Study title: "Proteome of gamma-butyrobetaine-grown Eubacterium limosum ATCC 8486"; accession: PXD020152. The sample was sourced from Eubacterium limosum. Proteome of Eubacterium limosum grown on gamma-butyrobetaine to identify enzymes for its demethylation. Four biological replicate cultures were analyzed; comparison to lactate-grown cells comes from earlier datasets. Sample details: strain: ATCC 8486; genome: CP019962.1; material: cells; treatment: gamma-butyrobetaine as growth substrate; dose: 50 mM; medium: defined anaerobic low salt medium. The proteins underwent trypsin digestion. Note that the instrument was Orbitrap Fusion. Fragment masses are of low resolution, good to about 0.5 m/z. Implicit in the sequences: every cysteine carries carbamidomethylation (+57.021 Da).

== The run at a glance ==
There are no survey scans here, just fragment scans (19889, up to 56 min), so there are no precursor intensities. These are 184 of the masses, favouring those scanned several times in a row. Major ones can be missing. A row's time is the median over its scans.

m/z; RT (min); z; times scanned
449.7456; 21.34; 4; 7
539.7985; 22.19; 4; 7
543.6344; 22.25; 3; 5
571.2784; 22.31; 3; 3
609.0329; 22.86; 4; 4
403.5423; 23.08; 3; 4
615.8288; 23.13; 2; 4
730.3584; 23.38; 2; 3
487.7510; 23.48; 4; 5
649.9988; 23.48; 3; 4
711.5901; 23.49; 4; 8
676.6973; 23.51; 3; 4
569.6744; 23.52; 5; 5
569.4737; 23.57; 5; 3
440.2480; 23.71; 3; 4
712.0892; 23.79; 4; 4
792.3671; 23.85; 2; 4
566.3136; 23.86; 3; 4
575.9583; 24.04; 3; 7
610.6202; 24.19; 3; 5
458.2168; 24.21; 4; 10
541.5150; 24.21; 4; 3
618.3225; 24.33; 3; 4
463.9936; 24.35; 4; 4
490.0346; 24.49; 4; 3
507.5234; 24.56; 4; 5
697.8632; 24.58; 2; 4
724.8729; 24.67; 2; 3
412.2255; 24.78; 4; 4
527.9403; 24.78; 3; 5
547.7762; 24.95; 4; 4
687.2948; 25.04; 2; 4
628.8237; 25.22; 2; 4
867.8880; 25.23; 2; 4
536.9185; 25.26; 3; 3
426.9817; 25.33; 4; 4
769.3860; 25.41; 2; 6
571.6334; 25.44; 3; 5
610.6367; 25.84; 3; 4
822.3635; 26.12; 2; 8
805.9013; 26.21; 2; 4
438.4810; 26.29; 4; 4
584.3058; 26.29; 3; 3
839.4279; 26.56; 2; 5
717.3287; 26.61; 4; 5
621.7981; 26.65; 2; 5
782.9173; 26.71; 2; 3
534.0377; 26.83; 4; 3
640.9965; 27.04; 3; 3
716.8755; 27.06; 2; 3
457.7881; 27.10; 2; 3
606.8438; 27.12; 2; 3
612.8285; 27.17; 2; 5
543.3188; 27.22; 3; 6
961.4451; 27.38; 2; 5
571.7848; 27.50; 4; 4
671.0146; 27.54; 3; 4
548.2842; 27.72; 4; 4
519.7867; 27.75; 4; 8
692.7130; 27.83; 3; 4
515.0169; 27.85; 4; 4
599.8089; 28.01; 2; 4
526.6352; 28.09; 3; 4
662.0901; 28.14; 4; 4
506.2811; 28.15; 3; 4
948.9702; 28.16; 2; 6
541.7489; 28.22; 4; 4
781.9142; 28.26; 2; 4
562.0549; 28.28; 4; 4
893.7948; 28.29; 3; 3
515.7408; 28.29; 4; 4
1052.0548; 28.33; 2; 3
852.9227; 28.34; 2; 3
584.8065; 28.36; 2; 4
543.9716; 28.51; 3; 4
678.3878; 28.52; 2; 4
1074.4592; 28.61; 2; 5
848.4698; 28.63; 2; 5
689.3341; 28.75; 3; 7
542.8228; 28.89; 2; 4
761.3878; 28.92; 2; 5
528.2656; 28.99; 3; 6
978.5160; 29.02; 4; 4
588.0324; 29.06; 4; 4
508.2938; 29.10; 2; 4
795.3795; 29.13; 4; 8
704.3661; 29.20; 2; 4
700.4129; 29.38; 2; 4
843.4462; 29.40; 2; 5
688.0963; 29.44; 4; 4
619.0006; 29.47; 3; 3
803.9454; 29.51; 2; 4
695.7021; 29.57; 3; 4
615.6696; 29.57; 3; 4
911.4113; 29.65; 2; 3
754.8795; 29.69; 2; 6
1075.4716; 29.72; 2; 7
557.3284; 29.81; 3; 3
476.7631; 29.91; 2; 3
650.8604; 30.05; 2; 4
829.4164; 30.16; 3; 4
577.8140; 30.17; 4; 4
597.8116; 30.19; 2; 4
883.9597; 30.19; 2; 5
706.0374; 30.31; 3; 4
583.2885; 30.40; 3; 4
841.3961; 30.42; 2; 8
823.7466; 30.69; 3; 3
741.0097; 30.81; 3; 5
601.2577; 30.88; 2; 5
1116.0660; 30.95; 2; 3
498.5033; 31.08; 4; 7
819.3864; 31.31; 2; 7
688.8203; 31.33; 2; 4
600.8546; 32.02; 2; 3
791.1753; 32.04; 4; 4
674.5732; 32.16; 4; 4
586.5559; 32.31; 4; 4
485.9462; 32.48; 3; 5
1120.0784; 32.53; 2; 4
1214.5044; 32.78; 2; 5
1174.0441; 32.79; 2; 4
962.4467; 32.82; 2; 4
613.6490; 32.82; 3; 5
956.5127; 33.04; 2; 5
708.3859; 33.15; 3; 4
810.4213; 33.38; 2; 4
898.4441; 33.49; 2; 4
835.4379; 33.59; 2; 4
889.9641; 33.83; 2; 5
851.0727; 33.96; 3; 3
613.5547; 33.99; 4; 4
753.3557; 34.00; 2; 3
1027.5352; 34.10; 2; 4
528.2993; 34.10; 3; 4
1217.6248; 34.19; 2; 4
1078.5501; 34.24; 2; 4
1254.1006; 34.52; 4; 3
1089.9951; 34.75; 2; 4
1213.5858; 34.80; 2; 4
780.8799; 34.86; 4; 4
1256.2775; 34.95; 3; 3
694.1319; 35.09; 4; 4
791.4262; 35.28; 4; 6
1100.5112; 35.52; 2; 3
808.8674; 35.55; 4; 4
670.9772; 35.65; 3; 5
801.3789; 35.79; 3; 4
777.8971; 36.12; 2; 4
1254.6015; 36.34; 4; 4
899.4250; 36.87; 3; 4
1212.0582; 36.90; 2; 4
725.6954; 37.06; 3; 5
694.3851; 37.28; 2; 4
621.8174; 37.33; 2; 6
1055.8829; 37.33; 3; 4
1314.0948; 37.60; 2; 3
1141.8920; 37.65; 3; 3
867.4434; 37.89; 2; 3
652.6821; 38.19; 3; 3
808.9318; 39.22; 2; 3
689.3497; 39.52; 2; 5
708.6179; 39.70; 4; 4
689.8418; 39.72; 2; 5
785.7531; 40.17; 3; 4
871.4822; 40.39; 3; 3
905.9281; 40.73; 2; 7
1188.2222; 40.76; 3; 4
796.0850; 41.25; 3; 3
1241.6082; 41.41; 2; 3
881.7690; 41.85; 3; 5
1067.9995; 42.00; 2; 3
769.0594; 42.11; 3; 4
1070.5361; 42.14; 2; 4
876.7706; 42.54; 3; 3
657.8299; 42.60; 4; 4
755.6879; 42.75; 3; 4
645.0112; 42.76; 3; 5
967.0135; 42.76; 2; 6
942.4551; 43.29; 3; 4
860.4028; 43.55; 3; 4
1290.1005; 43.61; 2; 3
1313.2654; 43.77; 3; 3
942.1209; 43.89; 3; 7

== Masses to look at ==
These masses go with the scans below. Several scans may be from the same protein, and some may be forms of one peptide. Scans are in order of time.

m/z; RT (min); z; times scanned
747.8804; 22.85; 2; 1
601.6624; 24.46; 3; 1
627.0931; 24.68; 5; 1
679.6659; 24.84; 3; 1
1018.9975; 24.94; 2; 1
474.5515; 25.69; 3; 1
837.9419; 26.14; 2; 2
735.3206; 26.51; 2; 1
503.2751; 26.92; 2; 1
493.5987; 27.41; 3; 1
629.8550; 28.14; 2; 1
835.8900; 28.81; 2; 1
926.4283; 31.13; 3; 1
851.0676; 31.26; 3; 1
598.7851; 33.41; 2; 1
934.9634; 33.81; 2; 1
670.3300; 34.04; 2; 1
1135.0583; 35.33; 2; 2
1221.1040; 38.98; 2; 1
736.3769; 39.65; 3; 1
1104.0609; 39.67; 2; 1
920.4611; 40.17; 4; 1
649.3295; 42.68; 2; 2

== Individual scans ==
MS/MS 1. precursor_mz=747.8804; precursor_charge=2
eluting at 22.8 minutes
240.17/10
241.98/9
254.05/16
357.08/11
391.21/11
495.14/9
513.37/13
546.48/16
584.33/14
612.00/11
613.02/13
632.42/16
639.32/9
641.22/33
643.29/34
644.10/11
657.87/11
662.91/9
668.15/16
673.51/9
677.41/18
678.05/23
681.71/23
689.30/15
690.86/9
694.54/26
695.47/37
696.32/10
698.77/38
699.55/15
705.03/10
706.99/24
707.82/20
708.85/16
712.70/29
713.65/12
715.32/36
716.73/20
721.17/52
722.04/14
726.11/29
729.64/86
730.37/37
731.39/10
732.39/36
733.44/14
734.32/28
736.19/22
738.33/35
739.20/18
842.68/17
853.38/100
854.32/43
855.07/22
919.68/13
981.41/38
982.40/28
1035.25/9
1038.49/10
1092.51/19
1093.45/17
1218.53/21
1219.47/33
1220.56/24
Peak annotations: 853.38 (y7 or b8), 981.41 (y8), 738.33 (precursor-18(2+)), 641.22 (y5), 982.40 (y8 13C), 1218.53 (b11), 254.05 (b3-18), 513.37 (b5), 391.21 (y3), 612.00 (y10(2+)), 495.14 (b5-18)
Interpretation: ASIIQKPDSYDEK selected as M+1
Probability correct: 99%
Protein: Pyridine nucleotide-disulfide oxidoreductase (B2M23_07650, A0AAC9QTB7)

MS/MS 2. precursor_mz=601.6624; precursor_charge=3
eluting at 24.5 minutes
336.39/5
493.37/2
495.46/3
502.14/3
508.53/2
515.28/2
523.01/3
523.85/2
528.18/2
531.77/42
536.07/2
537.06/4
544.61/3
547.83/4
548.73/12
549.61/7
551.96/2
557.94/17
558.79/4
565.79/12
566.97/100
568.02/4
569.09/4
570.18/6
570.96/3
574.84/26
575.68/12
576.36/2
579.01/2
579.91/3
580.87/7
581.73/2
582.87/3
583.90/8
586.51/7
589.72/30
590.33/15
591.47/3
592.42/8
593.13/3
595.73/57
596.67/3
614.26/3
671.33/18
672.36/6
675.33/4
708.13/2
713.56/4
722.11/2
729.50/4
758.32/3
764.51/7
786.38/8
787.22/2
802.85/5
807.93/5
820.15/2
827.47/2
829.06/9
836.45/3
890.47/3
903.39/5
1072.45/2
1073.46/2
Peak annotations: 566.97 (b11(2+)), 671.33 (y6), 557.94 (b11-18(2+)), 829.06 (b16(2+) or y16-18(2+)), 672.36 (y6 13C), 713.56 (b6), 614.26 (b5), 758.32 (y7), 515.28 (b4)
Interpretation: KIICVVSSGTSPEVAQK
Probability correct: 99%
Protein: Flavodoxin family protein (PTZ04_18290, A0ABT5UV26)

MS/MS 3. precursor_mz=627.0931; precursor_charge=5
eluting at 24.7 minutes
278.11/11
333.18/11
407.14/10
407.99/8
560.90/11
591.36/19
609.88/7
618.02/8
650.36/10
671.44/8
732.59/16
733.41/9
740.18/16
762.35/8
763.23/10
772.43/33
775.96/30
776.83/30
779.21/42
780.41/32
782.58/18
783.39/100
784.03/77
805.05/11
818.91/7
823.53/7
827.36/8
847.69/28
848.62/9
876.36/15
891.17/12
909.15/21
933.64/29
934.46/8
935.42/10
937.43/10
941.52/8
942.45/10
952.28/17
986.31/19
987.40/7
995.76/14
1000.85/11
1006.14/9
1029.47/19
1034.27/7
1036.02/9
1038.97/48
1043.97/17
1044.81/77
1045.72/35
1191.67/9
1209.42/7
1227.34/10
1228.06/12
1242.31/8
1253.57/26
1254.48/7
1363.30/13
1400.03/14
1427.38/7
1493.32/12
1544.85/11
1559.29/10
Peak annotations: no assignments
Interpretation: no reliable match

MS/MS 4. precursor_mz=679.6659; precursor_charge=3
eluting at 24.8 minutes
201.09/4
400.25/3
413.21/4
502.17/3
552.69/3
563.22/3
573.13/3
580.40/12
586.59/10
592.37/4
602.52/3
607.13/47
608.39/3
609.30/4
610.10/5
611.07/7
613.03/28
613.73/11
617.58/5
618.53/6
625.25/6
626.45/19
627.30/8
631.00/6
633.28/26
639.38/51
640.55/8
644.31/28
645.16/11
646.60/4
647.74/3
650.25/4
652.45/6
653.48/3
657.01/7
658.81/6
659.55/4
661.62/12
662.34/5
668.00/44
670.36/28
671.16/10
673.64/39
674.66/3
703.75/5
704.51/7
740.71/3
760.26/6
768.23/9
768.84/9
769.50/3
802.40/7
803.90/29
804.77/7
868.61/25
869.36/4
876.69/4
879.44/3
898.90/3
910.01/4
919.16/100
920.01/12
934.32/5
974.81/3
Peak annotations: 919.16 (y18(2+)), 639.38 (y13(2+)), 607.13 (y18-18(3+)), 673.64 (precursor-18(3+)), 803.90 (y16(2+)), 644.31 (y6), 868.61 (y17(2+)), 626.45 (y6-18), 661.62 (b13(2+)), 645.16 (y6 13C), 768.23 (y15(2+)), 627.30 (y6-18 13C), 611.07 (y12(2+)), 802.40 (y8), 760.26 (b7), 618.53 (b12(2+)), 201.09 (b2), 413.21 (b4-18), 502.17 (b5)
Interpretation: AETEAEEGPHAISASPLAEK
Probability correct: 99%
Protein: Dihydrolipoamide acetyltransferase component of pyruvate dehydrogenase complex (B2M23_13210, A0AAC9W3U6)

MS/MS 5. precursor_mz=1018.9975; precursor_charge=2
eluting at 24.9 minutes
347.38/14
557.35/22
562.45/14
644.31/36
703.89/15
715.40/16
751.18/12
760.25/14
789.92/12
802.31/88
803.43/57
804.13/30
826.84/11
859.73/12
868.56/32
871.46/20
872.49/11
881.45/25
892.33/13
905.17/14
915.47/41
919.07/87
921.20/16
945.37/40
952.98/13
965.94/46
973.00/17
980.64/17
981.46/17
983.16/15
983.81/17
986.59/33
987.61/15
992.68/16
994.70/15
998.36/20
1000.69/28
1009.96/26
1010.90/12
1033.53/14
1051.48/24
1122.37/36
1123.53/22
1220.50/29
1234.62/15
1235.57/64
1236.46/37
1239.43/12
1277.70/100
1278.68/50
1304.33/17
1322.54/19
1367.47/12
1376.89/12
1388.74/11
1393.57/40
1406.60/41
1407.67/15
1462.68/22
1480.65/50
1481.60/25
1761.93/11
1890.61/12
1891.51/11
The same neutral mass as scan 4, in a different charge state and at about the same time. Recurring here: that scan's b7, y6, y8, y16(2+), y17(2+) and y18(2+).
Peak annotations: 1277.70 (y13), 802.31 (y8), 919.07 (y18(2+)), 1235.57 (b12), 803.43 (y8 13C), 1480.65 (b15), 1278.68 (y13 13C), 915.47 (y9), 1406.60 (y14), 1393.57 (b14), 1236.46 (b12 13C), 644.31 (y6), 1122.37 (b11), 986.59 (y10), 868.56 (y17(2+)), 804.13 (y16(2+)), 1220.50 (y12), 1009.96 (precursor-18(2+)), 881.45 (b18(2+)), 1481.60 (b15 13C), 1051.48 (b10), 1462.68 (b15-18), 557.35 (y5), 1322.54 (b13), 983.81 (y19(2+)), 715.40 (y7), 987.61 (y10 13C), 1407.67 (y14 13C), 703.89 (y14(2+)), 347.38 (y3), 760.25 (b7), 562.45 (y11(2+)), 1890.61 (b19), 1388.74 (y14-18), 1891.51 (b19 13C), 1761.93 (b18)
Interpretation: AETEAEEGPHAISASPLAEK
Probability correct: 99%
Protein: Dihydrolipoamide acetyltransferase component of pyruvate dehydrogenase complex (B2M23_13210, A0AAC9W3U6)

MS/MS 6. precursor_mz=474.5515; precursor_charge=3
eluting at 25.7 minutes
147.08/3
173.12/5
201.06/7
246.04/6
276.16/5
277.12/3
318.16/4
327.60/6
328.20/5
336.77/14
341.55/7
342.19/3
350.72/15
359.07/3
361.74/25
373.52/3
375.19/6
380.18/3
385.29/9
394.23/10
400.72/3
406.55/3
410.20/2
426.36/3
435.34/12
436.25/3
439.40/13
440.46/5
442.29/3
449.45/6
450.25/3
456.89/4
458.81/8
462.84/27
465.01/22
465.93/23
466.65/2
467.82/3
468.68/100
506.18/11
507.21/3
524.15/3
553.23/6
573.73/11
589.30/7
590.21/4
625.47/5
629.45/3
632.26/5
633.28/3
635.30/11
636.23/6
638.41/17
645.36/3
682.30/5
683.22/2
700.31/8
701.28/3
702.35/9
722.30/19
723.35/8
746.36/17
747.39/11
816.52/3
Peak annotations: 468.68 (precursor-18(3+)), 361.74 (y6(2+)), 722.30 (y6), 638.41 (b12(2+)), 350.72 (b7(2+)), 435.34 (y7(2+)), 506.18 (y4), 635.30 (y5), 573.73 (b11(2+)), 394.23 (b8(2+)), 385.29 (b8-18(2+)), 723.35 (y6 13C), 458.81 (b9(2+)), 700.31 (b7), 375.19 (y3), 636.23 (y5 13C), 553.23 (b6), 682.30 (b7-18), 276.16 (y2), 147.08 (y1), 701.28 (b7 13C), 524.15 (b10(2+)), 507.21 (y4 13C), 683.22 (b7-18 13C)
Interpretation: DAHAASFSEMVEK
Probability correct: 99%
Protein: Dihydrolipoamide acetyltransferase component of pyruvate dehydrogenase complex (B2M23_13210, A0AAC9W3U6)

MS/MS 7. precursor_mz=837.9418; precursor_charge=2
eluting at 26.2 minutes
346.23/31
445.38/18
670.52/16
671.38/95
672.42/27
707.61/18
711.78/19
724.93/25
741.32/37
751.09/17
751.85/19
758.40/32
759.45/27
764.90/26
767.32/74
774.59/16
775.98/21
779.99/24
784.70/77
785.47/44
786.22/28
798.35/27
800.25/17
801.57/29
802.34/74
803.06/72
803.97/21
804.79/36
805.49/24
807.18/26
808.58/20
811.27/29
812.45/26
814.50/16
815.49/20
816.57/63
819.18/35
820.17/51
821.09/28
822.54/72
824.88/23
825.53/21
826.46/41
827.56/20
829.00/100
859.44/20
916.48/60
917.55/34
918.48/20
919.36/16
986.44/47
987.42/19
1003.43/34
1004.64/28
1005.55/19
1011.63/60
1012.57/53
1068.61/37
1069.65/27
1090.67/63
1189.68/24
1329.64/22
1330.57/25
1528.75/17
Peak annotations: 829.00 (precursor-18(2+)), 671.38 (y6), 1090.67 (y11), 816.57 (b8), 916.48 (y9), 1003.43 (y10), 758.40 (y7), 346.23 (y3), 759.45 (b7), 798.35 (b8-18), 672.42 (b6), 724.93 (y14(2+)), 1189.68 (y12), 1329.64 (b13), 859.44 (y8), 445.38 (y4), 1528.75 (b15)
Interpretation: IICVVSSGTSPEVAQK
Probability correct: 99%
Protein: Flavodoxin family protein (PTZ04_18290, A0ABT5UV26)

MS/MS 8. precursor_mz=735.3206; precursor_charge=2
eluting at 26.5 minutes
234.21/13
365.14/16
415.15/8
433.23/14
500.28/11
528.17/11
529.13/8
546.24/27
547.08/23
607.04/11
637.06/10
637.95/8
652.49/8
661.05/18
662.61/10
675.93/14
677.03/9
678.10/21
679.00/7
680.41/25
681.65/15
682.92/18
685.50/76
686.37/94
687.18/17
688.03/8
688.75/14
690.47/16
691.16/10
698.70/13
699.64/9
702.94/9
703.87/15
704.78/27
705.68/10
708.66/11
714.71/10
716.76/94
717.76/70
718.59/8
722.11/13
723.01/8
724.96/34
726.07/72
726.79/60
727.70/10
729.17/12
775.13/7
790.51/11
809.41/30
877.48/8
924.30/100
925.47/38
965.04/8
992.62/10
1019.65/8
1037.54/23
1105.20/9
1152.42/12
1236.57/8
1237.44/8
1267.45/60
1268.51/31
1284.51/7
Peak annotations: 924.30 (y8), 726.07 (precursor-18(2+)), 1267.45 (y11), 925.47 (y8 13C), 1268.51 (y11 13C), 809.41 (y7), 546.24 (b5), 680.41 (y6), 1037.54 (y9), 661.05 (b6), 365.14 (y3), 433.23 (b4), 234.21 (y2), 1152.42 (y10), 528.17 (b5-18), 415.15 (b4-18), 877.48 (b8), 1236.57 (b11), 1237.44 (b11 13C)
Interpretation: TTDDIDESDLMSK
Probability correct: 99%
Protein: AraC family transcriptional regulator (B2M23_05595, A0AAC9QSW0)

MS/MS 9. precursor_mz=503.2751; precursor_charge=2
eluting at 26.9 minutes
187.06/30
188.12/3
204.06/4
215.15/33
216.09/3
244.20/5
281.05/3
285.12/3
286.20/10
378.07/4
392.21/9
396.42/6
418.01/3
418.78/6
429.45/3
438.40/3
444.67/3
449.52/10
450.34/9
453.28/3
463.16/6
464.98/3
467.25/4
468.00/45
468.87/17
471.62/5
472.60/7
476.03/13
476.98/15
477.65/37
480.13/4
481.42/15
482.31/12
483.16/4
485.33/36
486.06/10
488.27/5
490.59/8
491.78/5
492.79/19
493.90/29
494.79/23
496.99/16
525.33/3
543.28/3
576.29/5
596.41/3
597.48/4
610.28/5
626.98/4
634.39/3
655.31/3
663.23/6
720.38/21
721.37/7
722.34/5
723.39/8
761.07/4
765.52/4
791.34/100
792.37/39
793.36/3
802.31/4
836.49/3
Peak annotations: 791.34 (y9), 792.37 (y9 13C), 215.15 (b2), 187.06 (a2 or y2-17), 720.38 (y8), 286.20 (b3), 392.21 (y4), 721.37 (y8 13C), 463.16 (y5), 576.29 (y6), 204.06 (y2), 596.41 (b7-18), 525.33 (b6-18), 543.28 (b6)
Interpretation: TLAGSLAGMGK
Probability correct: 99%
Protein: Pyridine nucleotide-disulfide oxidoreductase (B2M23_07650, A0AAC9QTB7)

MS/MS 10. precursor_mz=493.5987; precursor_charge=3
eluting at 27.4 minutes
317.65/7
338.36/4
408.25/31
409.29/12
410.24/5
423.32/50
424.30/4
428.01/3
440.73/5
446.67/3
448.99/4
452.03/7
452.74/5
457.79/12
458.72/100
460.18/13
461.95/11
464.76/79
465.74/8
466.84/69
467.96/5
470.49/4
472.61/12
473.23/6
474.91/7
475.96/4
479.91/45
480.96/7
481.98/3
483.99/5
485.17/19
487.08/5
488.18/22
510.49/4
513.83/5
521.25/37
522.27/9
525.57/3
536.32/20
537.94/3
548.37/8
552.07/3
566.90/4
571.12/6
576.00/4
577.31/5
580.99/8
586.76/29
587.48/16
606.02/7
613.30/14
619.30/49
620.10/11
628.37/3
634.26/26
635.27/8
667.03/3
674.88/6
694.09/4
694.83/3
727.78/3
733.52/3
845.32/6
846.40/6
Peak annotations: 423.32 (b7(2+)), 479.91 (b8(2+)), 521.25 (y5), 408.25 (y4), 634.26 (y6), 536.32 (b9(2+)), 460.18 (y9(2+)), 409.29 (y4 13C), 522.27 (y5 13C), 635.27 (y6 13C), 845.32 (b7), 733.52 (y7)
Interpretation: MKHYDAVIIGFGK
Probability correct: 99%
Protein: Pyridine nucleotide-disulfide oxidoreductase (B2M23_07650, A0AAC9QTB7)

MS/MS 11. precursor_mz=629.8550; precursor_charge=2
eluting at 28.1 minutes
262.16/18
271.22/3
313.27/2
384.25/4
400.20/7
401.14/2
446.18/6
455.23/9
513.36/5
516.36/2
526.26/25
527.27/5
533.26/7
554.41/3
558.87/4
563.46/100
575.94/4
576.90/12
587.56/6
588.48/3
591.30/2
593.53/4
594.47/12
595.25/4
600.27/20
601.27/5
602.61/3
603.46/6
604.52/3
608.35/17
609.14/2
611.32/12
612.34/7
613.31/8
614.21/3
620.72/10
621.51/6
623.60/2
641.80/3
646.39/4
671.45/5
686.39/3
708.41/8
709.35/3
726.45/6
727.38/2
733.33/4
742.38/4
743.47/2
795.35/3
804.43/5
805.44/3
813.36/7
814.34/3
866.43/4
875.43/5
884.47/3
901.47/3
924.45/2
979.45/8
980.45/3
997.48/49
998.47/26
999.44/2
Peak annotations: 563.46 (b12(2+)), 997.48 (b11), 998.47 (b11 13C), 526.26 (b6), 262.16 (y2), 594.47 (y12(2+)), 620.72 (precursor-18(2+)), 455.23 (b5), 708.41 (b8-18), 613.31 (b7), 979.45 (b11-18), 813.36 (b9), 533.26 (y5), 726.45 (b8), 446.18 (y4), 527.27 (b6 13C), 875.43 (y9), 804.43 (y8), 646.39 (y6), 866.43 (b10-18), 733.33 (y7), 384.25 (b4), 795.35 (b9-18), 884.47 (b10), 614.21 (b7 13C), 805.44 (y8 13C), 271.22 (b3), 814.34 (b9 13C), 727.38 (b8 13C)
Interpretation: AAQIAASISALKD
Probability correct: 99%
Protein: Flavodoxin family protein (PTZ04_18290, A0ABT5UV26)

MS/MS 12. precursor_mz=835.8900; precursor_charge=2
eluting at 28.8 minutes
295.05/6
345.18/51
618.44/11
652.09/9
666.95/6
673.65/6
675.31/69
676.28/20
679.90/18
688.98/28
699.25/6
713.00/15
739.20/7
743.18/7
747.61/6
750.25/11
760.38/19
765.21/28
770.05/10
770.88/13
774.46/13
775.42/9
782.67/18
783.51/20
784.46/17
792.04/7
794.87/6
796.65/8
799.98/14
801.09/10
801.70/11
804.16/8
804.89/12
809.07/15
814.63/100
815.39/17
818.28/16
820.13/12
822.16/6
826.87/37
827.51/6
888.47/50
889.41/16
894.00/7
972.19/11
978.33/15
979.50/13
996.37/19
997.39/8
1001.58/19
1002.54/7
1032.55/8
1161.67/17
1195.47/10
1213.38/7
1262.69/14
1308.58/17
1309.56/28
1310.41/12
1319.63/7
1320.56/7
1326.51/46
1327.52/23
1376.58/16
Peak annotations: 675.31 (y6), 345.18 (y3), 888.47 (y8), 1326.51 (b12), 826.87 (precursor-18(2+)), 765.21 (b7-18), 688.98 (y13(2+)), 1309.56 (b12-17), 1327.52 (b12 13C), 676.28 (y6 13C), 996.37 (b9), 1001.58 (y9), 1308.58 (b12-18), 1161.67 (y10), 1376.58 (y13), 889.41 (y8 13C), 978.33 (b9-18), 1262.69 (y11), 774.46 (y7), 1310.41 (b12-17 13C), 618.44 (y5), 1195.47 (b11-18), 652.09 (b6-18), 997.39 (b9 13C), 1002.54 (y9 13C), 1319.63 (y12), 1213.38 (b11), 1320.56 (y12 13C), 295.05 (b2)
Interpretation: MYGGTCINVGCIPTK
Probability correct: 99%
Protein: Pyridine nucleotide-disulfide oxidoreductase (B2M23_07650, A0AAC9QTB7)

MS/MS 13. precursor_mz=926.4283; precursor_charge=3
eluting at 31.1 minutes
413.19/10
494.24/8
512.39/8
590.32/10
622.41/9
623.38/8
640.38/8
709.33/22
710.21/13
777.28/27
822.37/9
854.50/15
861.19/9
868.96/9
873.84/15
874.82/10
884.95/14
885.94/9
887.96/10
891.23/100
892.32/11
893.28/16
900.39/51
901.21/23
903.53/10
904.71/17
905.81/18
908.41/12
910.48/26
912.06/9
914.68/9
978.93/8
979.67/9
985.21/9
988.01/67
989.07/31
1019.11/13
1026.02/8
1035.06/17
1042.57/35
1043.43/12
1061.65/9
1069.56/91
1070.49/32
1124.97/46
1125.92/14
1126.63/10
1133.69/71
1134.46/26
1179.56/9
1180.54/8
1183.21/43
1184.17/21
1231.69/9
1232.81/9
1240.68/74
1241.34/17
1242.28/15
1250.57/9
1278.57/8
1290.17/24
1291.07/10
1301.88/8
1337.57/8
Peak annotations: 1069.56 (y19(2+)), 1240.68 (y22(2+)), 1133.69 (y20(2+)), 988.01 (y18(2+)), 1183.21 (y21(2+)), 1042.57 (y10), 777.28 (y15(2+)), 1290.17 (y23(2+)), 709.33 (y7), 1035.06 (b18(2+)), 710.21 (y7 13C), 1043.43 (y10 13C), 590.32 (y11(2+)), 413.19 (b4), 887.96 (b16-18(2+)), 1126.63 (b21-18(2+)), 1179.56 (y11), 1250.57 (y12), 622.41 (b6-18), 822.37 (y8), 1337.57 (y13), 978.93 (b17(2+) or y18-18(2+)), 494.24 (b5-18), 640.38 (b6), 1026.02 (b18-18(2+)), 512.39 (b5), 1180.54 (y11 13C)
Interpretation: TPVDVQYMYQNTSAHGYIGGSAFDR
Probability correct: 99%
Protein: AraC family transcriptional regulator (B2M23_05595, A0AAC9QSW0)

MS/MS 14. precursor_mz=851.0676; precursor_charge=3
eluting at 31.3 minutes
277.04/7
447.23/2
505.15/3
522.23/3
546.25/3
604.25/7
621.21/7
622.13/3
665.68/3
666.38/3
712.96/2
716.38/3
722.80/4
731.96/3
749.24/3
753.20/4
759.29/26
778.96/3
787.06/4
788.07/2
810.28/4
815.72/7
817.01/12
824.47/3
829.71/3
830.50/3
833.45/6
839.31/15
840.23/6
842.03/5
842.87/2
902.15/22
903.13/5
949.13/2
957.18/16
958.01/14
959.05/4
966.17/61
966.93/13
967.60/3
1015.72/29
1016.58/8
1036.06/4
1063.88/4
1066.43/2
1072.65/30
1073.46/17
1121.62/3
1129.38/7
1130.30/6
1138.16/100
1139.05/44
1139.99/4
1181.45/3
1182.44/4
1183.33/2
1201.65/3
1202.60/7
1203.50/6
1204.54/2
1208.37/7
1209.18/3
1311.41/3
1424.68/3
Peak annotations: 1138.16 (y20(2+)), 966.17 (y17(2+)), 1072.65 (y19(2+)), 1015.72 (y18(2+)), 759.29 (y20(3+) or b13-18(2+)), 902.15 (y16(2+)), 957.18 (y17-18(2+)), 1202.60 (y21(2+)), 277.04 (b2), 604.25 (b5-17), 621.21 (b5), 787.06 (y14(2+)), 546.25 (y4), 1121.62 (b20(2+)), 622.13 (b5 13C), 716.38 (y6), 1201.65 (y11), 522.23 (b4), 505.15 (b4-17), 749.24 (b6), 447.23 (y3)
Interpretation: FEMNVQTEEIENAGNEAVVHYK
Probability correct: 99%
Protein: Pyridine nucleotide-disulfide oxidoreductase (B2M23_07650, A0AAC9QTB7)

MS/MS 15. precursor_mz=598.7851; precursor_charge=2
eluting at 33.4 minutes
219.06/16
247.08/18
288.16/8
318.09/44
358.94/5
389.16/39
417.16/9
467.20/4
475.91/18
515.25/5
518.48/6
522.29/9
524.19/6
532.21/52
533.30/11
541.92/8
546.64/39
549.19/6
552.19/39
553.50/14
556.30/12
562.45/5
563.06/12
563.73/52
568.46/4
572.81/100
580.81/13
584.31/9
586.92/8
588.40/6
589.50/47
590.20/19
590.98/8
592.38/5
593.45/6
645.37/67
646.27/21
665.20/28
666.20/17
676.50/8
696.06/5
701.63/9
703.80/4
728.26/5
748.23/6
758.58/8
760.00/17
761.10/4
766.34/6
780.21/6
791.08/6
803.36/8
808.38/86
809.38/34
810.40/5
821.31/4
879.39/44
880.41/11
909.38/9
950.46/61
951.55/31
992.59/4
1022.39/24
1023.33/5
Peak annotations: 808.38 (y6), 645.37 (y5), 950.46 (y8), 532.21 (y4), 589.50 (precursor-18(2+)), 879.39 (y7), 318.09 (b3), 389.16 (b4), 552.19 (b5), 809.38 (y6 13C), 951.55 (y8 13C), 665.20 (b6), 1022.39 (b9), 646.27 (y5 13C), 247.08 (b2), 475.91 (y8(2+)), 219.06 (a2), 880.41 (y7 13C), 533.30 (y4 13C), 417.16 (y3), 909.38 (b8), 288.16 (y2), 524.19 (a5), 780.21 (b7), 515.25 (y4-17), 1023.33 (b9 13C)
Interpretation: DMAAYLDEIR
Probability correct: 99%
Protein: AraC family transcriptional regulator (B2M23_05595, A0AAC9QSW0)

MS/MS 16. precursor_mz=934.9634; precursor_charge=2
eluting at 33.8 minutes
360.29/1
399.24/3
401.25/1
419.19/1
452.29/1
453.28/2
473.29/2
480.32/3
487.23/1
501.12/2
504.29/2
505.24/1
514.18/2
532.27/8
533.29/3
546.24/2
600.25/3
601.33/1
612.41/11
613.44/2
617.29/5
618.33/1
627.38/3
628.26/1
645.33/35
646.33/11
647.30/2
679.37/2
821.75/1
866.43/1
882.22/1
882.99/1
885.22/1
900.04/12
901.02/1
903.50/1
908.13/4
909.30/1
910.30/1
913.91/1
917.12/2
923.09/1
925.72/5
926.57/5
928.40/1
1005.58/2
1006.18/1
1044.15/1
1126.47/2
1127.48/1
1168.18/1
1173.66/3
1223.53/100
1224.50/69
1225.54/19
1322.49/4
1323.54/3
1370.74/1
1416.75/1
Peak annotations: 617.29 (y5-17), 618.33 (y5-17 13C)
Interpretation: ASNLLNTQVFFENDTR
Probability correct: 80%
Other candidates: ILGDFVPPYNAEVYDR selected as M+1 [10%]
Protein: PRC-barrel domain-containing protein (B2M23_07715, A0AAC9QTM1), if the peptide is right

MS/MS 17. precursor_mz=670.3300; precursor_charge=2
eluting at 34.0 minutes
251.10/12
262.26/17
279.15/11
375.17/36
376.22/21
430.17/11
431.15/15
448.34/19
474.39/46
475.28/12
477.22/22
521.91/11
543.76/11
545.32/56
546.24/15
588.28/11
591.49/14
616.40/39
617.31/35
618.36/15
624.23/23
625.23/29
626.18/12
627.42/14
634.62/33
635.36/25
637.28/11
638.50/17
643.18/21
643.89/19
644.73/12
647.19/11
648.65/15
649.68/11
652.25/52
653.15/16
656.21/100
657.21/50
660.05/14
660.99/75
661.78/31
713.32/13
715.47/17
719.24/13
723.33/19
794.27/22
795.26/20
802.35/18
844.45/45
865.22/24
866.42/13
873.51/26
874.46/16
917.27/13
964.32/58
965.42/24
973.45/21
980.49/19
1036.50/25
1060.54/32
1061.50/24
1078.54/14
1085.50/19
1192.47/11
Peak annotations: no assignments
Interpretation: no reliable match

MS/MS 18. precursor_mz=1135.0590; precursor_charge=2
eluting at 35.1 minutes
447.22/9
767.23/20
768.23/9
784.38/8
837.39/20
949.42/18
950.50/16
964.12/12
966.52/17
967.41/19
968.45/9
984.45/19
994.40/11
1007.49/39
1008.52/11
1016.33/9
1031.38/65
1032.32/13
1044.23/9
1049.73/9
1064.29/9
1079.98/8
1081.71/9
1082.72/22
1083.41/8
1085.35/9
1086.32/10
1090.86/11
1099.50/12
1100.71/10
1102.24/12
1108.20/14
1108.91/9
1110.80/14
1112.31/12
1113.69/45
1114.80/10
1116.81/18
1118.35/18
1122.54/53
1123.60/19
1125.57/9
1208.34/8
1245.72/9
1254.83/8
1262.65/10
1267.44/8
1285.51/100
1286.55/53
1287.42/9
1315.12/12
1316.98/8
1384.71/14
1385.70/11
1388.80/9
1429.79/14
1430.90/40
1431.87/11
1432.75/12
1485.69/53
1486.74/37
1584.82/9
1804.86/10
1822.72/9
Peak annotations: 1285.51 (y12), 1122.54 (y11), 1286.55 (y12 13C), 1485.69 (y14), 1007.49 (y10), 1486.74 (y14 13C), 837.39 (y8), 767.23 (b7-17), 984.45 (b9), 1123.60 (y11 13C), 967.41 (b9-17), 966.52 (b9-18), 950.50 (y9), 1384.71 (y13), 1432.75 (b13), 964.12 (y18(2+)), 1385.70 (y13 13C), 1008.52 (y10 13C), 1804.86 (b17-18), 1262.65 (b11), 1584.82 (y15), 768.23 (b7-17 13C), 968.45 (b9-17 13C), 447.22 (y4), 1822.72 (b17), 784.38 (b7)
Interpretation: LNDLDNVTVYN(deam)GLGSFVSANR
Probability correct: 99%
Protein: Pyridine nucleotide-disulfide oxidoreductase (B2M23_07650, A0AAC9QTB7)

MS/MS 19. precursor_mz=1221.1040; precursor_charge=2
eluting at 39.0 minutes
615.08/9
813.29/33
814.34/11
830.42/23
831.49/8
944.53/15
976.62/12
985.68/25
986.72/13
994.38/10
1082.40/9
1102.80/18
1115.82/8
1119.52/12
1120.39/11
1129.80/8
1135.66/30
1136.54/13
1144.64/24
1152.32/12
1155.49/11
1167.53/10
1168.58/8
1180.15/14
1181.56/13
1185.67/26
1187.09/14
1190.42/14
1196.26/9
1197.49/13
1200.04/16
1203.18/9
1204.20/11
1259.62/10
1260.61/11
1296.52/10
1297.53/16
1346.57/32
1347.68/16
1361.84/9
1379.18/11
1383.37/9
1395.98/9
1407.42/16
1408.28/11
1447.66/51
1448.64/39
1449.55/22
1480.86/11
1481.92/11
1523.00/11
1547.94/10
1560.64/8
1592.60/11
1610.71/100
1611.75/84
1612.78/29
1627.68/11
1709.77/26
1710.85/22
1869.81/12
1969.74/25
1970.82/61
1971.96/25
Peak annotations: 1610.71 (y14), 1611.75 (y14 13C), 1447.66 (y13), 1448.64 (y13 13C), 813.29 (y7), 1346.57 (y12), 1135.66 (y20(2+)), 1709.77 (y15), 985.68 (y17(2+)), 1969.74 (y17), 1144.64 (y10), 830.42 (b8), 1710.85 (y15 13C), 1347.68 (y12 13C), 944.53 (y8), 1181.56 (b11), 1869.81 (b17), 814.34 (y7 13C), 1627.68 (b15), 1259.62 (y11), 1296.52 (b12), 1383.37 (b13), 831.49 (b8 13C)
Interpretation: GIEGNPYVYTSDSLMELDVLPK selected as M+1
Probability correct: 99%
Protein: Pyridine nucleotide-disulfide oxidoreductase (B2M23_07650, A0AAC9QTB7)

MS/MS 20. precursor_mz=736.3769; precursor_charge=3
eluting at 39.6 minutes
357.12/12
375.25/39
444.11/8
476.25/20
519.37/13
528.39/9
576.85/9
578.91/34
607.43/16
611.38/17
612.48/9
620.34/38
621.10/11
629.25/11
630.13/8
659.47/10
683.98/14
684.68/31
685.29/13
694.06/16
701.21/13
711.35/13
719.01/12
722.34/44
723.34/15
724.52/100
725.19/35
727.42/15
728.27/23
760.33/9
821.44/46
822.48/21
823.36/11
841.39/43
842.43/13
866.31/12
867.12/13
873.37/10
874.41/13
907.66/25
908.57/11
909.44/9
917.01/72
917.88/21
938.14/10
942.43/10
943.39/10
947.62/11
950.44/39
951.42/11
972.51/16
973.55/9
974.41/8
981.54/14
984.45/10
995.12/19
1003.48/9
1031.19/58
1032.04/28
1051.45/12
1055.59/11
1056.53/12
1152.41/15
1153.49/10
Peak annotations: 917.01 (b17(2+)), 1031.19 (b19(2+)), 821.44 (y7), 722.34 (y6), 841.39 (b8), 950.44 (y8), 375.25 (y3), 620.34 (b12-18(2+)), 578.91 (b11(2+)), 728.27 (b7), 822.48 (y7 13C), 476.25 (y4), 694.06 (b13(2+)), 607.43 (y5), 723.34 (y6 13C), 981.54 (b18(2+)), 683.98 (y12(2+)), 711.35 (b7-17), 842.43 (b8 13C), 1051.45 (y9), 1055.59 (b10), 629.25 (b6), 951.42 (y8 13C), 942.43 (b9), 528.39 (b10(2+)), 576.85 (y10(2+)), 1003.48 (y18(2+)), 444.11 (b4)
Interpretation: SNLENAVITLTTEVDMTEVK
Probability correct: 99%
Protein: Dihydrolipoamide acetyltransferase component of pyruvate dehydrogenase complex (B2M23_13210, A0AAC9W3U6)

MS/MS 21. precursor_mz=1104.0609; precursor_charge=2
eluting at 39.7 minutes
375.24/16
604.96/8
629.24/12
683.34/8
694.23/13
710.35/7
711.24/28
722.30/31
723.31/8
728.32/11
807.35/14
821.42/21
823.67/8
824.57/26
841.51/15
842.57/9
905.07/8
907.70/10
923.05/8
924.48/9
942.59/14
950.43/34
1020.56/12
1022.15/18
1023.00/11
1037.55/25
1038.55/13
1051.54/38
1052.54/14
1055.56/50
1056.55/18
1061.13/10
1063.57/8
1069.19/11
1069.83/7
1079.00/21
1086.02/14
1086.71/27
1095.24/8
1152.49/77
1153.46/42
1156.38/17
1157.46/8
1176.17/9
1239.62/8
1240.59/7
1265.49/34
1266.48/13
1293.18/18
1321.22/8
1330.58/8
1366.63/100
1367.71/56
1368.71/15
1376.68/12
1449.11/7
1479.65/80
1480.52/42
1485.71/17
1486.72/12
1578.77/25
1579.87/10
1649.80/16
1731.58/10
Same neutral mass as scan 20, in a different charge state and at about the same time. Recurring here: scan 20's b8, b9, b10, y3, y6, y7, y8 and y9.
Peak annotations: 1366.63 (y12), 1479.65 (y13), 1152.49 (y10), 1367.71 (y12 13C), 1055.56 (b10), 1153.46 (y10 13C), 1480.52 (y13 13C), 1051.54 (y9), 950.43 (y8), 1265.49 (y11), 722.30 (y6), 711.24 (b7-17), 1578.77 (y14), 1037.55 (b10-18), 821.42 (y7), 1056.55 (b10 13C), 1485.71 (b14), 375.24 (y3), 1649.80 (y15), 841.51 (b8), 942.59 (b9), 1052.54 (y9 13C), 1266.48 (y11 13C), 1486.72 (b14 13C), 629.24 (b6), 728.32 (b7), 1579.87 (y14 13C), 842.57 (b8 13C), 924.48 (b9-18), 723.31 (y6 13C), 1095.24 (precursor-18(2+)), 1239.62 (b12-18), 710.35 (b7-18)
Interpretation: SNLENAVITLTTEVDMTEVK
Probability correct: 99%
Protein: Dihydrolipoamide acetyltransferase component of pyruvate dehydrogenase complex (B2M23_13210, A0AAC9W3U6)

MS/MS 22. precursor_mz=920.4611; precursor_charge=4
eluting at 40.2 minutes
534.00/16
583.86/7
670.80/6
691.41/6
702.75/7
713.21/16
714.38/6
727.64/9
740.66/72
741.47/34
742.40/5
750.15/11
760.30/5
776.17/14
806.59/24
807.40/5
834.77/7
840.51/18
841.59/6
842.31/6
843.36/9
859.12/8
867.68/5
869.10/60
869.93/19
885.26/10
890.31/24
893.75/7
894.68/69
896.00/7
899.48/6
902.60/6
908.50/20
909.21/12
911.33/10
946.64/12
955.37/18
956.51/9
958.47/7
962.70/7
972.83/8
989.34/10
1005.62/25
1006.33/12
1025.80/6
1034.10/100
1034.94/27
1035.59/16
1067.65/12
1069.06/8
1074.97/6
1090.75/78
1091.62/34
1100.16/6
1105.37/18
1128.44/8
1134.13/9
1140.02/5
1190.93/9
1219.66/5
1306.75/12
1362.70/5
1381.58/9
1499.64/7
Peak annotations: 1034.10 (y19(2+)), 1090.75 (y20(2+)), 740.66 (y13(2+)), 869.10 (y16(2+)), 1005.62 (y18(2+)), 806.59 (b14(2+)), 908.50 (y25(3+)), 955.37 (b8), 840.51 (y7), 534.00 (y9(2+)), 713.21 (b6), 776.17 (y14(2+)), 1306.75 (b24(2+)), 989.34 (y27(3+)), 956.51 (b8 13C), 727.64 (y20(3+)), 843.36 (y23(3+)), 1381.58 (b12-18), 1190.93 (y22(2+)), 1128.44 (b21(2+)), 1074.97 (y30(3+)), 841.59 (y7 13C), 842.31 (b7), 714.38 (b6 13C), 1100.16 (b20(2+)), 670.80 (y18(3+)), 1140.02 (y21(2+))
Interpretation: YYETGVELPVFTVIGCIGEAGEQVPEHQTVSLR selected as M+1
Probability correct: 90%
Protein: Dihydrolipoamide acetyltransferase component of pyruvate dehydrogenase complex (B2M23_13210, A0AAC9W3U6)

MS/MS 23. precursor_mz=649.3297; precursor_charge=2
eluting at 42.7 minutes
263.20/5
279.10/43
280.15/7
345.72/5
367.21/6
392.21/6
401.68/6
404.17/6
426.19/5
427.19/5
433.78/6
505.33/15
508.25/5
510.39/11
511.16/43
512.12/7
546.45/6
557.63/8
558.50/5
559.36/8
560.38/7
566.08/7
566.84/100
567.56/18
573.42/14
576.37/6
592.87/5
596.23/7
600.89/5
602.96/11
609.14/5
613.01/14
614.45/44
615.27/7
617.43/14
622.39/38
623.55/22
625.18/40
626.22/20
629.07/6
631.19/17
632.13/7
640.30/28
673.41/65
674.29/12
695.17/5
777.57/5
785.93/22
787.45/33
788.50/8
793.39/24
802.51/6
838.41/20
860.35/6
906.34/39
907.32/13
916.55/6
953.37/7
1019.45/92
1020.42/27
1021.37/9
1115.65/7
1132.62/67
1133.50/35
Peak annotations: 1019.45 (b9), 1132.62 (b10), 673.41 (y6), 279.10 (y2), 511.16 (b4), 625.18 (b5), 906.34 (b8), 1133.50 (b10 13C), 787.45 (y7), 640.30 (precursor-18(2+)), 1020.42 (b9 13C), 793.39 (b7), 626.22 (b5 13C), 505.33 (y4), 907.32 (b8 13C), 674.29 (y6 13C), 788.50 (y7 13C), 1115.65 (b10-17), 512.12 (b4 13C), 392.21 (y3), 576.37 (y5), 916.55 (y8)
Interpretation: SYMENPALLLF
Probability correct: 99%
Protein: Dihydrolipoamide acetyltransferase component of pyruvate dehydrogenase complex (B2M23_13210, A0AAC9W3U6)

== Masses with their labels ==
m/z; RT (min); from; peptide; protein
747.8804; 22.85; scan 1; ASIIQKPDSYDEK selected as M+1; Pyridine nucleotide-disulfide oxidoreductase (A0AAC9QTB7)
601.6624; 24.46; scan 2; KIICVVSSGTSPEVAQK; Flavodoxin family protein (A0ABT5UV26)
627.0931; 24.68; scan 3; no label; -
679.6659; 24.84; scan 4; AETEAEEGPHAISASPLAEK; Dihydrolipoamide acetyltransferase component of pyruvate dehydrogenase complex (A0AAC9W3U6)
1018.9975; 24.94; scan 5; AETEAEEGPHAISASPLAEK; Dihydrolipoamide acetyltransferase component of pyruvate dehydrogenase complex (A0AAC9W3U6)
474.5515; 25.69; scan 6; DAHAASFSEMVEK; Dihydrolipoamide acetyltransferase component of pyruvate dehydrogenase complex (A0AAC9W3U6)
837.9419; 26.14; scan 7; IICVVSSGTSPEVAQK; Flavodoxin family protein (A0ABT5UV26)
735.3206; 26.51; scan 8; TTDDIDESDLMSK; AraC family transcriptional regulator (A0AAC9QSW0)
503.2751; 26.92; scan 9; TLAGSLAGMGK; Pyridine nucleotide-disulfide oxidoreductase (A0AAC9QTB7)
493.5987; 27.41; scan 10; MKHYDAVIIGFGK; Pyridine nucleotide-disulfide oxidoreductase (A0AAC9QTB7)
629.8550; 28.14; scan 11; AAQIAASISALKD; Flavodoxin family protein (A0ABT5UV26)
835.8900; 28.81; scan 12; MYGGTCINVGCIPTK; Pyridine nucleotide-disulfide oxidoreductase (A0AAC9QTB7)
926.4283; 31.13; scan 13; TPVDVQYMYQNTSAHGYIGGSAFDR; AraC family transcriptional regulator (A0AAC9QSW0)
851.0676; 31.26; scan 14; FEMNVQTEEIENAGNEAVVHYK; Pyridine nucleotide-disulfide oxidoreductase (A0AAC9QTB7)
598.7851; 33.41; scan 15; DMAAYLDEIR; AraC family transcriptional regulator (A0AAC9QSW0)
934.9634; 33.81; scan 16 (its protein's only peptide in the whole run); ASNLLNTQVFFENDTR (uncertain); PRC-barrel domain-containing protein (A0AAC9QTM1), if the peptide is right (rests on one peptide)
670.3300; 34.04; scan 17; no label; -
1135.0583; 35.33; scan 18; LNDLDNVTVYN(deam)GLGSFVSANR; Pyridine nucleotide-disulfide oxidoreductase (A0AAC9QTB7)
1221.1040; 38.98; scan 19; GIEGNPYVYTSDSLMELDVLPK selected as M+1; Pyridine nucleotide-disulfide oxidoreductase (A0AAC9QTB7)
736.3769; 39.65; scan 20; SNLENAVITLTTEVDMTEVK; Dihydrolipoamide acetyltransferase component of pyruvate dehydrogenase complex (A0AAC9W3U6)
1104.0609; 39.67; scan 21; SNLENAVITLTTEVDMTEVK; Dihydrolipoamide acetyltransferase component of pyruvate dehydrogenase complex (A0AAC9W3U6)
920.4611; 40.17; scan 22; YYETGVELPVFTVIGCIGEAGEQVPEHQTVSLR selected as M+1; Dihydrolipoamide acetyltransferase component of pyruvate dehydrogenase complex (A0AAC9W3U6)
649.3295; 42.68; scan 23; SYMENPALLLF; Dihydrolipoamide acetyltransferase component of pyruvate dehydrogenase complex (A0AAC9W3U6)

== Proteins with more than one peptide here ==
- Scans 1, 9, 10, 12, 14, 18 and 19: 7 peptides of Pyridine nucleotide-disulfide oxidoreductase (B2M23_07650, A0AAC9QTB7). These scans cover residues 1-13, 17-27, 38-52, 60-72, 98-118, 150-171 and 228-249 of its 454 residues.
- Scans 2, 7 and 11: 3 peptides of Flavodoxin family protein (PTZ04_18290, A0ABT5UV26). These scans cover residues 115-131 and 199-211 of its 211 residues.
- Scans 4, 5, 6, 20, 21, 22 and 23: 5 peptides of Dihydrolipoamide acetyltransferase component of pyruvate dehydrogenase complex (B2M23_13210, A0AAC9W3U6). These scans cover residues 60-92, 265-284, 417-436, 508-520 and 615-625 of its 625 residues.
- Scans 8, 13 and 15: 3 peptides of AraC family transcriptional regulator (B2M23_05595, A0AAC9QSW0). These scans cover residues 101-110, 231-255 and 271-283 of its 395 residues.